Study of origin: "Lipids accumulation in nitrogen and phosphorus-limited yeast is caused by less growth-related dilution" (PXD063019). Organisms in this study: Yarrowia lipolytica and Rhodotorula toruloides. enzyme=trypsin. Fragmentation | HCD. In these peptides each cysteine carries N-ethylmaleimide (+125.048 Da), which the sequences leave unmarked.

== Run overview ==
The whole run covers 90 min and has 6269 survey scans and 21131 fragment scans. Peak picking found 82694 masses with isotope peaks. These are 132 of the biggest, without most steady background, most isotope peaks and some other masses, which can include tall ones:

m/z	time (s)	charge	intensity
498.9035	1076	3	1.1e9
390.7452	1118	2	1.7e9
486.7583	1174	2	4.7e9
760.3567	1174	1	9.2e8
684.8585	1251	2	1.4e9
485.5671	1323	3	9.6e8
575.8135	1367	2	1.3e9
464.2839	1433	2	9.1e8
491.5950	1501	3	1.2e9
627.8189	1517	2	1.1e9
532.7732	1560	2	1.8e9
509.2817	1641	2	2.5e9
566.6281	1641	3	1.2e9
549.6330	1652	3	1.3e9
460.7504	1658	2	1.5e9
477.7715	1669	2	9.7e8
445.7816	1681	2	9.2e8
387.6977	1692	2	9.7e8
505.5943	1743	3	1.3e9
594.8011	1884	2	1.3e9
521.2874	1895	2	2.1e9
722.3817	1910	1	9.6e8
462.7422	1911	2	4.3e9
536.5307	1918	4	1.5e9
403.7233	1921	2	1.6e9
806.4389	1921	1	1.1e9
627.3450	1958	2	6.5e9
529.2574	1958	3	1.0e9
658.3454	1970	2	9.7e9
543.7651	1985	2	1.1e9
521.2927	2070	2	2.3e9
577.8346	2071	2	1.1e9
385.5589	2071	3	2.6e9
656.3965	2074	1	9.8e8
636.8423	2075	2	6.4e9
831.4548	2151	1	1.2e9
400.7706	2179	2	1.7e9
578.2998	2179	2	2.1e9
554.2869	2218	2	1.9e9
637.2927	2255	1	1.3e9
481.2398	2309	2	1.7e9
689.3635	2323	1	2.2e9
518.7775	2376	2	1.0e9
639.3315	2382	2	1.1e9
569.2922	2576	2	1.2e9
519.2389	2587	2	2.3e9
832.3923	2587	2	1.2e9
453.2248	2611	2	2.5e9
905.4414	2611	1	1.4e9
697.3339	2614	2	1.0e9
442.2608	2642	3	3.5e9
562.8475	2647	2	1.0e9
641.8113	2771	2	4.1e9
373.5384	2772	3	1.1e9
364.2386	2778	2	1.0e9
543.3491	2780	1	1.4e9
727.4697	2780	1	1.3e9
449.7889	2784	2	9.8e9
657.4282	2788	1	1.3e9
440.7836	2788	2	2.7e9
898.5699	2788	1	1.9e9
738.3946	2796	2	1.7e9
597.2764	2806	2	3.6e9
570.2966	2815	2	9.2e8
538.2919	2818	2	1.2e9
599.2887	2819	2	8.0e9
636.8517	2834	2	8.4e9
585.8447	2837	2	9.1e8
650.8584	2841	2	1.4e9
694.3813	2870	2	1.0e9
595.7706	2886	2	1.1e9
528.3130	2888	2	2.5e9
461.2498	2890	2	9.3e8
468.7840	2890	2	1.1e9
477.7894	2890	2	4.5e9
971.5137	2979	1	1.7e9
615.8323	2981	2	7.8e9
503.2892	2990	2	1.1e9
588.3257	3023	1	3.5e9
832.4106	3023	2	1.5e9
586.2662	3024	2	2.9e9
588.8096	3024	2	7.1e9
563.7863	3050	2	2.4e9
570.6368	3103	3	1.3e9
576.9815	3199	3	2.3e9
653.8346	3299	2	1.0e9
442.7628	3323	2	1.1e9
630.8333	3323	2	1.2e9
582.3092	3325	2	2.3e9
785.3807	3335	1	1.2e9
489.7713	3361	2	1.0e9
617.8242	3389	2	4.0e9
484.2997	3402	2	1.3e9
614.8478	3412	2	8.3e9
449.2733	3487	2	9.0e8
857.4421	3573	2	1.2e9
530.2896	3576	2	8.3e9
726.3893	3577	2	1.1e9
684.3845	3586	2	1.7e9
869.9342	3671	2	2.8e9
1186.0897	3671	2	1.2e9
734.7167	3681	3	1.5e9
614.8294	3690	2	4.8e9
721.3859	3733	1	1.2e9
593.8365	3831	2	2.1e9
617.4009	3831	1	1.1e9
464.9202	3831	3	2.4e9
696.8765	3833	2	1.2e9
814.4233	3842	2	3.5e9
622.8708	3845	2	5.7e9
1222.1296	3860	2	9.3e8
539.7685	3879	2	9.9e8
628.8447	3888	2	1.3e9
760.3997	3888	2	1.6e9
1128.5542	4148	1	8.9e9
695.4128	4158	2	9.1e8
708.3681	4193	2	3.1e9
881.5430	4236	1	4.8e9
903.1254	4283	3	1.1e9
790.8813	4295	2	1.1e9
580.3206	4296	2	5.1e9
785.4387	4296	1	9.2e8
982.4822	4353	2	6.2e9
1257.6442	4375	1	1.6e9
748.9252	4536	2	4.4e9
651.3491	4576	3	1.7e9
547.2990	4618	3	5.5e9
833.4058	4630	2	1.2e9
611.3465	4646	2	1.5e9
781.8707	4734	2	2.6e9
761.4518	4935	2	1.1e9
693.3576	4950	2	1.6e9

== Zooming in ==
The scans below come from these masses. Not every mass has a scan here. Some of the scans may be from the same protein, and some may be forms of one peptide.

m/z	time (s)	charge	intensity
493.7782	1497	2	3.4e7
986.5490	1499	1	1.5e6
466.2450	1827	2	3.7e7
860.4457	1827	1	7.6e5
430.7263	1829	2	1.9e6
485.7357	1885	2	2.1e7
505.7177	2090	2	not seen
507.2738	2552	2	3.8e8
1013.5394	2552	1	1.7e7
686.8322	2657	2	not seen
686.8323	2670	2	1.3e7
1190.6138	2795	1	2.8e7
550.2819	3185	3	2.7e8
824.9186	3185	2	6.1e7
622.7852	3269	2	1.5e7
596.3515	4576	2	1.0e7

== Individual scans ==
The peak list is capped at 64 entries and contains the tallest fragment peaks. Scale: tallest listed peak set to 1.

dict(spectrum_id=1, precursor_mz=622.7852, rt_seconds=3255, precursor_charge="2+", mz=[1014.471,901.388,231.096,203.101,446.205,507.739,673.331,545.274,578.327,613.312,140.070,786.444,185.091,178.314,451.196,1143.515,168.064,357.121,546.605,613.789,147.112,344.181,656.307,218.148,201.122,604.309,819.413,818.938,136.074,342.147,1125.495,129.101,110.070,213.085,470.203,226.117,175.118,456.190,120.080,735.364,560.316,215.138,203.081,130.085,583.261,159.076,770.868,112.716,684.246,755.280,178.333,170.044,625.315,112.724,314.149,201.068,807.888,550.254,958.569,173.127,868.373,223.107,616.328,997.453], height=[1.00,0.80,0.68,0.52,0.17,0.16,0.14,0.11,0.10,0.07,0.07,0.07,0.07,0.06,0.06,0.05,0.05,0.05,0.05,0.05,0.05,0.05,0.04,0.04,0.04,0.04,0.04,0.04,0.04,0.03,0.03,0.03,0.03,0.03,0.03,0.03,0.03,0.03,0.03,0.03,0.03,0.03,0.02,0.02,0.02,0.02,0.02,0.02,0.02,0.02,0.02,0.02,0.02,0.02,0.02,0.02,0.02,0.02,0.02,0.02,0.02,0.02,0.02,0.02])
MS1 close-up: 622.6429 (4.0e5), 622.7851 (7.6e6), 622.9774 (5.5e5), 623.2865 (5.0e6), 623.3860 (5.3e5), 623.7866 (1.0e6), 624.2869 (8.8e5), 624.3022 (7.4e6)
ID: TEICQVCAK
Assignment confidence: very strong
Fragment matches: y1-H2O (129.101); y1-NH3 (130.085); y1 (147.112); y2-NH3 (201.122); a2 (203.101); b2-H2O (213.085); y2 (218.148); b2 (231.096); IC internal (342.147); b3 (344.181); CQ internal (357.121); y3 (446.205); y6++ (451.196); CQV internal (456.190); ICQ internal (470.203); y7++ (507.739); y4 (545.274); y5-NH3 (656.307); y5 (673.331); CQVC internal (684.246); y6 (901.388); y7-NH3 (997.453); y7 (1014.471); y8-H2O (1125.495); y8 (1143.515)

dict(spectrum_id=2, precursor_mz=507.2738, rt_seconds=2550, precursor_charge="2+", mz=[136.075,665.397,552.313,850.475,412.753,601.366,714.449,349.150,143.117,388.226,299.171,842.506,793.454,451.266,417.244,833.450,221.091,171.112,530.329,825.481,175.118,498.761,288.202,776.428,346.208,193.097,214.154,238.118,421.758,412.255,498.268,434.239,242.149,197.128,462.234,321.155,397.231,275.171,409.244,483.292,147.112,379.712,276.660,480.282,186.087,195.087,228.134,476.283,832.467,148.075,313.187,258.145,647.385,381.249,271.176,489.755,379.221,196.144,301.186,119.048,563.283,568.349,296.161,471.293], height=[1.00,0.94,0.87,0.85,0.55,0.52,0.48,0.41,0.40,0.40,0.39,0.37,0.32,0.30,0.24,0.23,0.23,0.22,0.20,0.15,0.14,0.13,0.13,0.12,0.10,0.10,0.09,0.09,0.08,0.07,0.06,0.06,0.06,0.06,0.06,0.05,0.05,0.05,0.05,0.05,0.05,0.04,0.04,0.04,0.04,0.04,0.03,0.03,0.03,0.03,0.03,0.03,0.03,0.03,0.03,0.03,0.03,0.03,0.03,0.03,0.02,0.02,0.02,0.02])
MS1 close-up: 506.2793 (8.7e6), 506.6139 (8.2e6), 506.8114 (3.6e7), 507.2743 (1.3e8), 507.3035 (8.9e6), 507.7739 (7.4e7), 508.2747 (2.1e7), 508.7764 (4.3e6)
ID: YGQLTYIR
Assignment confidence: strong
Close rivals: YGQLTYLR - very weak
Mass alone cannot separate the I and L versions.
Fragment matches for the leading candidate: imm(Y) (136.075); y1 (175.118); GQ internal (186.087); a2 (193.097); QL-CO internal (214.154); b2 (221.091); QL internal (242.149); y2-NH3 (271.176); y4++ (276.660); y2 (288.202); a3 (321.155); b3 (349.150); y6-H2O++ (388.226); y6++ (397.231); y3-NH3 (434.239); y3 (451.266); b4 (462.234); precursor-H2O++ (498.268); precursor-NH3++ (498.761); y4 (552.313); b5 (563.283); y5-H2O (647.385); y5 (665.397); y6-NH3 (776.428); y6 (793.454); y7-H2O (832.467); y7-NH3 (833.450); y7 (850.475)
Further peaks fit a co-eluting peptide: AVQIALAAQK (2+), giving y1 (147.112); b2 (171.112); y2 (275.171); b3 (299.171); y3 (346.208); b4 (412.255); y4 (417.244); b5 (483.292); y5 (530.329); y6 (601.366); y7 (714.449); y8 (842.506)

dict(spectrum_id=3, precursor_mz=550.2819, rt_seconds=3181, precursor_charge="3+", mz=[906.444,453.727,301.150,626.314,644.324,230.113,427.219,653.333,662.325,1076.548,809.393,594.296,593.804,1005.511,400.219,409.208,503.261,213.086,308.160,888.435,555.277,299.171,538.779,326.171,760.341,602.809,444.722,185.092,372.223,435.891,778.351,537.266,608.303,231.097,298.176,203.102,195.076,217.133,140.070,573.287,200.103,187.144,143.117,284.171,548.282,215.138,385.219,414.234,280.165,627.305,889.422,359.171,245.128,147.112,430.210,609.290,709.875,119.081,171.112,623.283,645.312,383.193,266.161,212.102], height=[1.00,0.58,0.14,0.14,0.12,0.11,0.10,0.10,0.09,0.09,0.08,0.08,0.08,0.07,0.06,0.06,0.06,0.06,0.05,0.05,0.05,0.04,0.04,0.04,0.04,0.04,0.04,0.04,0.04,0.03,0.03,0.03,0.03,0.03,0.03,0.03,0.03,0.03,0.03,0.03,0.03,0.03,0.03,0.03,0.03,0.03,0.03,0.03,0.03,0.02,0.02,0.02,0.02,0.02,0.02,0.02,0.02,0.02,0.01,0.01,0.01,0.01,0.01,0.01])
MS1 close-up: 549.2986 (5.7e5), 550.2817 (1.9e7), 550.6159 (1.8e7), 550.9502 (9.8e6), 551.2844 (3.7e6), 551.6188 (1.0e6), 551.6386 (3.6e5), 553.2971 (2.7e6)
ID: ETITQAVPFNYTHK
Assignment confidence: very strong
Fragment matches: AV-CO internal (143.117); y1 (147.112); AV internal (171.112); TI-CO internal (187.144); QA internal (200.103); a2 (203.102); TQ-H2O internal (212.102); b2-H2O (213.086); TI internal (215.138); PF-CO internal (217.133); TQ internal (230.113); b2 (231.097); PF internal (245.128); y2-H2O (266.161); y2 (284.171); QAV internal (299.171); TQA internal (301.150); b3-H2O (326.171); PFN internal (359.171); y3 (385.219); TQAV internal (400.219); ITQA internal (414.234); b4-H2O (427.219); y11+++ (435.891); y7-H2O++ (444.722); y7++ (453.727); y8++ (503.261); y9++ (538.779); y4 (548.282); b5-H2O (555.277); b5 (573.287); y10-H2O++ (593.804); y10-NH3++ (594.296); y10++ (602.809); PFNYT internal (623.283); b6-H2O (626.314); b6 (644.324); y11++ (653.333); y5 (662.325); y12++ (709.875); PFNYTH internal (760.341); y6 (809.393); y7-H2O (888.435); y7-NH3 (889.422); y7 (906.444); y8 (1005.511); y9 (1076.548)

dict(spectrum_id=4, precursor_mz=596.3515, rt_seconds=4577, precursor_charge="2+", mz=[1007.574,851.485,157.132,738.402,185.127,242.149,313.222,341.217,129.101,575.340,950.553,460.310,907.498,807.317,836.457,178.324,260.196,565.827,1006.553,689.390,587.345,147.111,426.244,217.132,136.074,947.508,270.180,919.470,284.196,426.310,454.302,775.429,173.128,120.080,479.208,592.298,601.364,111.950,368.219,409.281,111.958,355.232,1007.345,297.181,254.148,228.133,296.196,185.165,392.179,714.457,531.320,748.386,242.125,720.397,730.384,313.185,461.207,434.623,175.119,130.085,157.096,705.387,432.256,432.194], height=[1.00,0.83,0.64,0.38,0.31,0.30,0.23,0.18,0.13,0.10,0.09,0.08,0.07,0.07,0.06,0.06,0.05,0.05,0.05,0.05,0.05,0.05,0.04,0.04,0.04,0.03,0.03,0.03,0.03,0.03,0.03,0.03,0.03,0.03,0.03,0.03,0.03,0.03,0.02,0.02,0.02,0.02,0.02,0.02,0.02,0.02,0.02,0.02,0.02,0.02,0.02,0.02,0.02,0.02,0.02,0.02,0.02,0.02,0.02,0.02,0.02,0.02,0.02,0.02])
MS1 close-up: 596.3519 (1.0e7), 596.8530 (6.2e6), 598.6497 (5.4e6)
ID: ALGVLYDSILK
Assignment confidence: very strong
Fragment matches: y1-H2O (129.101); y1-NH3 (130.085); imm(Y) (136.074); y1 (147.111); GV internal (157.096); a2 (157.132); b2 (185.127); b3 (242.149); y2 (260.196); LGV internal (270.180); a4 (313.222); b4 (341.217); LYD internal (392.179); y7++ (426.244); b5 (454.302); y4 (460.310); LYDS internal (479.208); y5 (575.340); precursor-H2O++ (587.345); y6-H2O (720.397); y6 (738.402); y7 (851.485); y8 (950.553); y9 (1007.574)

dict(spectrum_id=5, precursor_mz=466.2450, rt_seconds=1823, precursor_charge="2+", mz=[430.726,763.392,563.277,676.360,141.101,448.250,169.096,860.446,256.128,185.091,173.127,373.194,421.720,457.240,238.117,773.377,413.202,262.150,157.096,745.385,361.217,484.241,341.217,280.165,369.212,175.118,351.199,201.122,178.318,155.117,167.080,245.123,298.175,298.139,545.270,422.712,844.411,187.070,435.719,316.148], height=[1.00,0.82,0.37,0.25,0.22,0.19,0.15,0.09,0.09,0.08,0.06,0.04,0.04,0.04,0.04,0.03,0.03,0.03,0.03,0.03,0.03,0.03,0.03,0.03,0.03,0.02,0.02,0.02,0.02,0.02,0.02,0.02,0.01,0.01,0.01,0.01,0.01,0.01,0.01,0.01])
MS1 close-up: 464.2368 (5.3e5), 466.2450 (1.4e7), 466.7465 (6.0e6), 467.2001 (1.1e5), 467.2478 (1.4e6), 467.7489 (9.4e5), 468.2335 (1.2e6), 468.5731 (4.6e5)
ID: APSLDSVSR
Assignment confidence: very strong
Fragment matches: a2 (141.101); PS-CO internal (157.096); PS-H2O internal (167.080); b2 (169.096); SL-CO internal (173.127); y1 (175.118); PS internal (185.091); SL internal (201.122); b3-H2O (238.117); y2-NH3 (245.123); b3 (256.128); y2 (262.150); PSL-H2O internal (280.165); SLD-H2O internal (298.139); PSL internal (298.175); SLD internal (316.148); a4 (341.217); b4-H2O (351.199); y3 (361.217); b4 (369.212); y7-H2O++ (373.194); PSLD internal (413.202); y8-H2O++ (421.720); y8++ (430.726); y4 (448.250); precursor-H2O++ (457.240); b5 (484.241); y5-H2O (545.270); y5 (563.277); y6 (676.360); y7-H2O (745.385); y7 (763.392); y8 (860.446)

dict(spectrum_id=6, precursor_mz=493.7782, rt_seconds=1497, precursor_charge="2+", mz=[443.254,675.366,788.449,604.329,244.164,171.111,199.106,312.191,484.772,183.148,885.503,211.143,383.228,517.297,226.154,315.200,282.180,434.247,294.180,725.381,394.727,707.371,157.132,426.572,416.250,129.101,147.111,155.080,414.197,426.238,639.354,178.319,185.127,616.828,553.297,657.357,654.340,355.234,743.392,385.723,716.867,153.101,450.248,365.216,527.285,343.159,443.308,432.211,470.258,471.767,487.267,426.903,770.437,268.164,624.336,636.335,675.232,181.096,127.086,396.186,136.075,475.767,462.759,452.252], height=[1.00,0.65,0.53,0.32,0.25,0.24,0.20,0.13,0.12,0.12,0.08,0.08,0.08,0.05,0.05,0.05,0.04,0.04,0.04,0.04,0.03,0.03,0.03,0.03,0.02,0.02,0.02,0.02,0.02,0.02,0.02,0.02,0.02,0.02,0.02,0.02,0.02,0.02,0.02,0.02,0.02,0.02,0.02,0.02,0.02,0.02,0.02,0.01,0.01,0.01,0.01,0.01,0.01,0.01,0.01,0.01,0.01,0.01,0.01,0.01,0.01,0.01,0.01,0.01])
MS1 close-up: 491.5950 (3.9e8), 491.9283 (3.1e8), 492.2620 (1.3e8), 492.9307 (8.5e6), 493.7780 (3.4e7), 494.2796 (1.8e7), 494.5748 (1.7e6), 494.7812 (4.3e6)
ID: TPLASTTAPK
Assignment confidence: very strong
Fragment matches: y1-H2O (129.101); y1 (147.111); LA-CO internal (157.132); a2 (171.111); b2-H2O (181.096); PL-CO internal (183.148); LA internal (185.127); b2 (199.106); PL internal (211.143); y2-H2O (226.154); y2 (244.164); PLA internal (282.180); b3-H2O (294.180); b3 (312.191); y3 (315.200); a4 (355.234); b4-H2O (365.216); b4 (383.228); y8-H2O++ (385.723); y8++ (394.727); y4 (416.250); y9-H2O++ (434.247); y9++ (443.254); b5-H2O (452.252); b5 (470.258); precursor-H2O++ (484.772); y5 (517.297); b6-H2O (553.297); y6 (604.329); b7-H2O (654.340); y7-H2O (657.357); y7 (675.366); b8-H2O (725.381); b8 (743.392); y8-H2O (770.437); y8 (788.449); y9 (885.503)

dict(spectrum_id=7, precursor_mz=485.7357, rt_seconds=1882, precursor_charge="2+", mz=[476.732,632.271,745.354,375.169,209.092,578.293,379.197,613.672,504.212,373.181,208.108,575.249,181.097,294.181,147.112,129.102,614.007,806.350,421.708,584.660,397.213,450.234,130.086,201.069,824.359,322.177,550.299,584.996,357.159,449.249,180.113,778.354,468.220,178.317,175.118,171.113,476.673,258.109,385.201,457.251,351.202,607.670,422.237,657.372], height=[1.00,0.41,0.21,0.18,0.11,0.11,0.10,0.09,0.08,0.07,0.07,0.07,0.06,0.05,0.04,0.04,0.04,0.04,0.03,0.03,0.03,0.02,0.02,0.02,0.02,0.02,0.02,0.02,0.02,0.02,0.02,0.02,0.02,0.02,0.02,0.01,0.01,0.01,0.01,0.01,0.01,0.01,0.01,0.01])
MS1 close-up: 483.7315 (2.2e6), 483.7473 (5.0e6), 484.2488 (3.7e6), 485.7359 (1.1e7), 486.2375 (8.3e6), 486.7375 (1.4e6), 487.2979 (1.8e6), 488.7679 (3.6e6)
ID: QPLGAECK
Assignment confidence: very strong
Fragment matches: y1-H2O (129.102); y1-NH3 (130.086); y1 (147.112); LG internal (171.113); b2-H2O (208.108); b2-NH3 (209.092); GAE internal (258.109); b3-NH3 (322.177); y2-H2O (357.159); y6++ (373.181); y2 (375.169); b4-NH3 (379.197); y7++ (421.708); b5-H2O (449.249); b5-NH3 (450.234); precursor-H2O++ (476.732); y3 (504.212); y4 (575.249); b6-H2O (578.293); y5 (632.271); y6 (745.354); b7-H2O (806.350); b7 (824.359)

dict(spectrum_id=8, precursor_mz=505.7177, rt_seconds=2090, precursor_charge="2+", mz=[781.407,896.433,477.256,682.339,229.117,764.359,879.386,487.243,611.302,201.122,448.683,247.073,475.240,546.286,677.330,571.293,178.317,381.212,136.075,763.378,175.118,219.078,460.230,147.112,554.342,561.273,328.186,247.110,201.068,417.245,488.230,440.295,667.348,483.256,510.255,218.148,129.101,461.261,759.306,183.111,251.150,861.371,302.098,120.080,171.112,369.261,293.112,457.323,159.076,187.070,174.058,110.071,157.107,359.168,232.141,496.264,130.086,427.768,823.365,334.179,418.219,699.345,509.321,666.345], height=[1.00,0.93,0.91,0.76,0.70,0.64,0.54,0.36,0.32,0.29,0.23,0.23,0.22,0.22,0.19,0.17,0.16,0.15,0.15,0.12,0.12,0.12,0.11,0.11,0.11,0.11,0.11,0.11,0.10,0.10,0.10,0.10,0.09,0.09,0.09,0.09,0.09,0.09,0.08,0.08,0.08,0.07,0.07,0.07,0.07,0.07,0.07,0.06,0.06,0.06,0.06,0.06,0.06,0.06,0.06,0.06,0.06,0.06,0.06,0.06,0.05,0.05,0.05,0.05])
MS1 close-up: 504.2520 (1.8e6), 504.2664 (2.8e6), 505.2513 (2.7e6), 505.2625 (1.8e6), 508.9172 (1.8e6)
ID: MDSMELER
Assignment confidence: very strong
Fragment matches: y1-H2O (157.107); y1 (175.118); a2 (219.078); b2 (247.073); y3 (417.245); y4 (546.286); y5 (677.330); y6 (764.359); y7-H2O (861.371); y7 (879.386)

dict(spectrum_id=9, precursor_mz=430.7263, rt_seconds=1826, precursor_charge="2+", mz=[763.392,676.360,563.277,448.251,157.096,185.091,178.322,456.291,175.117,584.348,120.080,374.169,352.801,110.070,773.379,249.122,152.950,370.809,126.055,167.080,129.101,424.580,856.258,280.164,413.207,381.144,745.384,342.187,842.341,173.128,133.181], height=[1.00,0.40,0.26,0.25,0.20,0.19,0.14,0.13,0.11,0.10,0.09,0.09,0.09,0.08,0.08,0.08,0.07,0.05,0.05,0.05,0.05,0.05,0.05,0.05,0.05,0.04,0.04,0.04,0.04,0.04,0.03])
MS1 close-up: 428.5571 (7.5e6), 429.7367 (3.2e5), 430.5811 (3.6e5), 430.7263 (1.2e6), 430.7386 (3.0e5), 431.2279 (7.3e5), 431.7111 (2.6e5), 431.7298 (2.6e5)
Compared with scan 5, this peptide measures about 71.04 Da lighter. Shared peaks include scan 5's y1, y4, y5, y6 and y7. Shifted by that mass: scan 5's b3 to 185.091 (b2 here), b5 to 413.207 (b4 here).
ID: PSLDSVSR
Assignment confidence: strong
Fragment matches: a2 (157.096); b2-H2O (167.080); y1 (175.117); b2 (185.091); b3-H2O (280.164); b4 (413.207); y4 (448.251); y5 (563.277); y6 (676.360); y7-H2O (745.384); y7 (763.392)

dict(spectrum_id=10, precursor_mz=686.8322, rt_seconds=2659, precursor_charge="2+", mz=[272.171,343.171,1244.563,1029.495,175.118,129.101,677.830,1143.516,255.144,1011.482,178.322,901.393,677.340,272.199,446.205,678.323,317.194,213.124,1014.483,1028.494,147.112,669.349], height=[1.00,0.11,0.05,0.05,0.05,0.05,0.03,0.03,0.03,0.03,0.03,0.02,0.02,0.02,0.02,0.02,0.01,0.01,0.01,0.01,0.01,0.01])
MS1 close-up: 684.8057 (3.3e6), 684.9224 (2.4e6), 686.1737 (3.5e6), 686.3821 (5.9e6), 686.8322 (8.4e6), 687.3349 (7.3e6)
Relative to scan 1, the neutral mass is about 128.09 Da heavier. The peaks in common include scan 1's y1, y3, y6, y7 and y8.
ID: KTEICQVCAK
Assignment confidence: strong
Fragment matches: y1-H2O (129.101); y1 (147.112); b2-NH3 (213.124); y3 (446.205); precursor-H2O++ (677.830); precursor-NH3++ (678.323); y6 (901.393); y7 (1014.483); y8 (1143.516); y9 (1244.563)

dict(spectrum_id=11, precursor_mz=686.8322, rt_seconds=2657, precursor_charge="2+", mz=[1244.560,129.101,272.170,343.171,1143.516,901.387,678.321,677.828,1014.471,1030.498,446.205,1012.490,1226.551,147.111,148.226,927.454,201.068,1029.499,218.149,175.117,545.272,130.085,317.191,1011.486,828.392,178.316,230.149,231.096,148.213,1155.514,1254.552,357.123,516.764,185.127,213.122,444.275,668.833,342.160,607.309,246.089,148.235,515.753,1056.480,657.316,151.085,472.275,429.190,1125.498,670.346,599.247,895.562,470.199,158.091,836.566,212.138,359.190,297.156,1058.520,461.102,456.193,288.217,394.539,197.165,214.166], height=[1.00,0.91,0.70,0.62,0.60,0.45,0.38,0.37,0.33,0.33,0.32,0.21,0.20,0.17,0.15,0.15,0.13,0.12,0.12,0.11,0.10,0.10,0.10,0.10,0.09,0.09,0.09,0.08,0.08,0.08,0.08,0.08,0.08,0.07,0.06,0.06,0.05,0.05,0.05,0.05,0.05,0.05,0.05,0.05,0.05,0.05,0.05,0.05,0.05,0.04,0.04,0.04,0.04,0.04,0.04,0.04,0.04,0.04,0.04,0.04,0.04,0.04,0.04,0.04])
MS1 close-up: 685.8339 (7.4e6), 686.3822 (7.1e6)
Same precursor as scan 10 and at about the same time. Recurring here: that scan's y1, y3, y6, y7, y8 and y9.
ID: KTEICQVCAK
Assignment confidence: very strong
Fragment matches: y1-H2O (129.101); y1-NH3 (130.085); y1 (147.111); b2-H2O (212.138); b2-NH3 (213.122); y2 (218.149); b2 (230.149); TE internal (231.096); CQ internal (357.123); b3 (359.190); y3 (446.205); CQV internal (456.193); b4 (472.275); y4 (545.272); EICQ internal (599.247); precursor-H2O++ (677.828); precursor-NH3++ (678.321); b6 (828.392); y6 (901.387); b7 (927.454); y7 (1014.471); y8-H2O (1125.498); y8 (1143.516); b8 (1155.514); b9 (1226.551); y9 (1244.560)

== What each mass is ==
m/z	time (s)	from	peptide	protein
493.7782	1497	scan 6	TPLASTTAPK	BY PROTMAP: gi|472581160|gb|EMS18909.1| nuclear pore complex protein Nup214 [Rhodosporidium toruloides NP11] gi|647402806|emb|CDR49007.1| RHTO0S22e01134g1_1 [Rhodosporidium toruloides] (A0A0K3CN15)
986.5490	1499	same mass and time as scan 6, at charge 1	TPLASTTAPK	BY PROTMAP: gi|472581160|gb|EMS18909.1| nuclear pore complex protein Nup214 [Rhodosporidium toruloides NP11] gi|647402806|emb|CDR49007.1| RHTO0S22e01134g1_1 [Rhodosporidium toruloides] (A0A0K3CN15)
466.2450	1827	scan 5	APSLDSVSR	BY PROTMAP: gi|472581160|gb|EMS18909.1| nuclear pore complex protein Nup214 [Rhodosporidium toruloides NP11] gi|647402806|emb|CDR49007.1| RHTO0S22e01134g1_1 [Rhodosporidium toruloides] (A0A0K3CN15)
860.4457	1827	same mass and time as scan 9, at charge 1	PSLDSVSR	BY PROTMAP: gi|472581160|gb|EMS18909.1| nuclear pore complex protein Nup214 [Rhodosporidium toruloides NP11] gi|647402806|emb|CDR49007.1| RHTO0S22e01134g1_1 [Rhodosporidium toruloides] (A0A0K3CN15)
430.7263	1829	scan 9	PSLDSVSR	BY PROTMAP: gi|472581160|gb|EMS18909.1| nuclear pore complex protein Nup214 [Rhodosporidium toruloides NP11] gi|647402806|emb|CDR49007.1| RHTO0S22e01134g1_1 [Rhodosporidium toruloides] (A0A0K3CN15)
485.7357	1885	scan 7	QPLGAECK	BY PROTMAP: gi|472587753|gb|EMS25249.1| pre-mRNA-splicing factor RBM22/SLT11 [Rhodosporidium toruloides NP11] gi|647398813|emb|CDR43047.1| RHTO0S07e07272g1_1 [Rhodosporidium toruloides] (A0A0K3CHA3)
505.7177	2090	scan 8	MDSMELER	Elongation factor G, mitochondrial (A0A0K3C9M7)
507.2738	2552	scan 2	YGQLTYIR	Elongation factor G, mitochondrial (A0A0K3C9M7)
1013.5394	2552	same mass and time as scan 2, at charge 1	YGQLTYIR	Elongation factor G, mitochondrial (A0A0K3C9M7)
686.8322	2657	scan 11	KTEICQVCAK	BY PROTMAP: gi|472587753|gb|EMS25249.1| pre-mRNA-splicing factor RBM22/SLT11 [Rhodosporidium toruloides NP11] gi|647398813|emb|CDR43047.1| RHTO0S07e07272g1_1 [Rhodosporidium toruloides] (A0A0K3CHA3)
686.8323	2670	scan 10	KTEICQVCAK	BY PROTMAP: gi|472587753|gb|EMS25249.1| pre-mRNA-splicing factor RBM22/SLT11 [Rhodosporidium toruloides NP11] gi|647398813|emb|CDR43047.1| RHTO0S07e07272g1_1 [Rhodosporidium toruloides] (A0A0K3CHA3)
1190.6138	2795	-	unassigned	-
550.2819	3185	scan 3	ETITQAVPFNYTHK	Elongation factor G, mitochondrial (A0A0K3C9M7)
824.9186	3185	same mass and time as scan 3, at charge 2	ETITQAVPFNYTHK	Elongation factor G, mitochondrial (A0A0K3C9M7)
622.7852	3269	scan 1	TEICQVCAK	BY PROTMAP: gi|472587753|gb|EMS25249.1| pre-mRNA-splicing factor RBM22/SLT11 [Rhodosporidium toruloides NP11] gi|647398813|emb|CDR43047.1| RHTO0S07e07272g1_1 [Rhodosporidium toruloides] (A0A0K3CHA3)
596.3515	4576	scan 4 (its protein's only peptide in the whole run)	ALGVLYDSILK	BY PROTMAP: gi|472586464|gb|EMS23992.1| MHYT domain signaling protein [Rhodosporidium toruloides NP11] gi|647397447|emb|CDR40447.1| RHTO0S05e03642g1_1 [Rhodosporidium toruloides] (A0A0K3CK61) (rests on one peptide)

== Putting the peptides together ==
- Scans 1, 7, 10 and 11: 3 peptides of BY PROTMAP: gi|472587753|gb|EMS25249.1| pre-mRNA-splicing factor RBM22/SLT11 [Rhodosporidium toruloides NP11] gi|647398813|emb|CDR43047.1| RHTO0S07e07272g1_1 [Rhodosporidium toruloides] (FGENESH: predicted gene_7.233, A0A0K3CHA3). These scans cover residues 36-43 and 64-73 of its 333 residues.
- Scans 2, 3 and 8: 3 peptides of Elongation factor G, mitochondrial (FGENESH: predicted gene_2.367, A0A0K3C9M7). These scans cover residues 127-134, 409-416 and 571-584 of its 789 residues.
- Scans 5, 6 and 9: 3 peptides of BY PROTMAP: gi|472581160|gb|EMS18909.1| nuclear pore complex protein Nup214 [Rhodosporidium toruloides NP11] gi|647402806|emb|CDR49007.1| RHTO0S22e01134g1_1 [Rhodosporidium toruloides] (FGENESH: predicted gene_15.166, A0A0K3CN15). These scans cover residues 1434-1443 and 1637-1645 of its 2160 residues.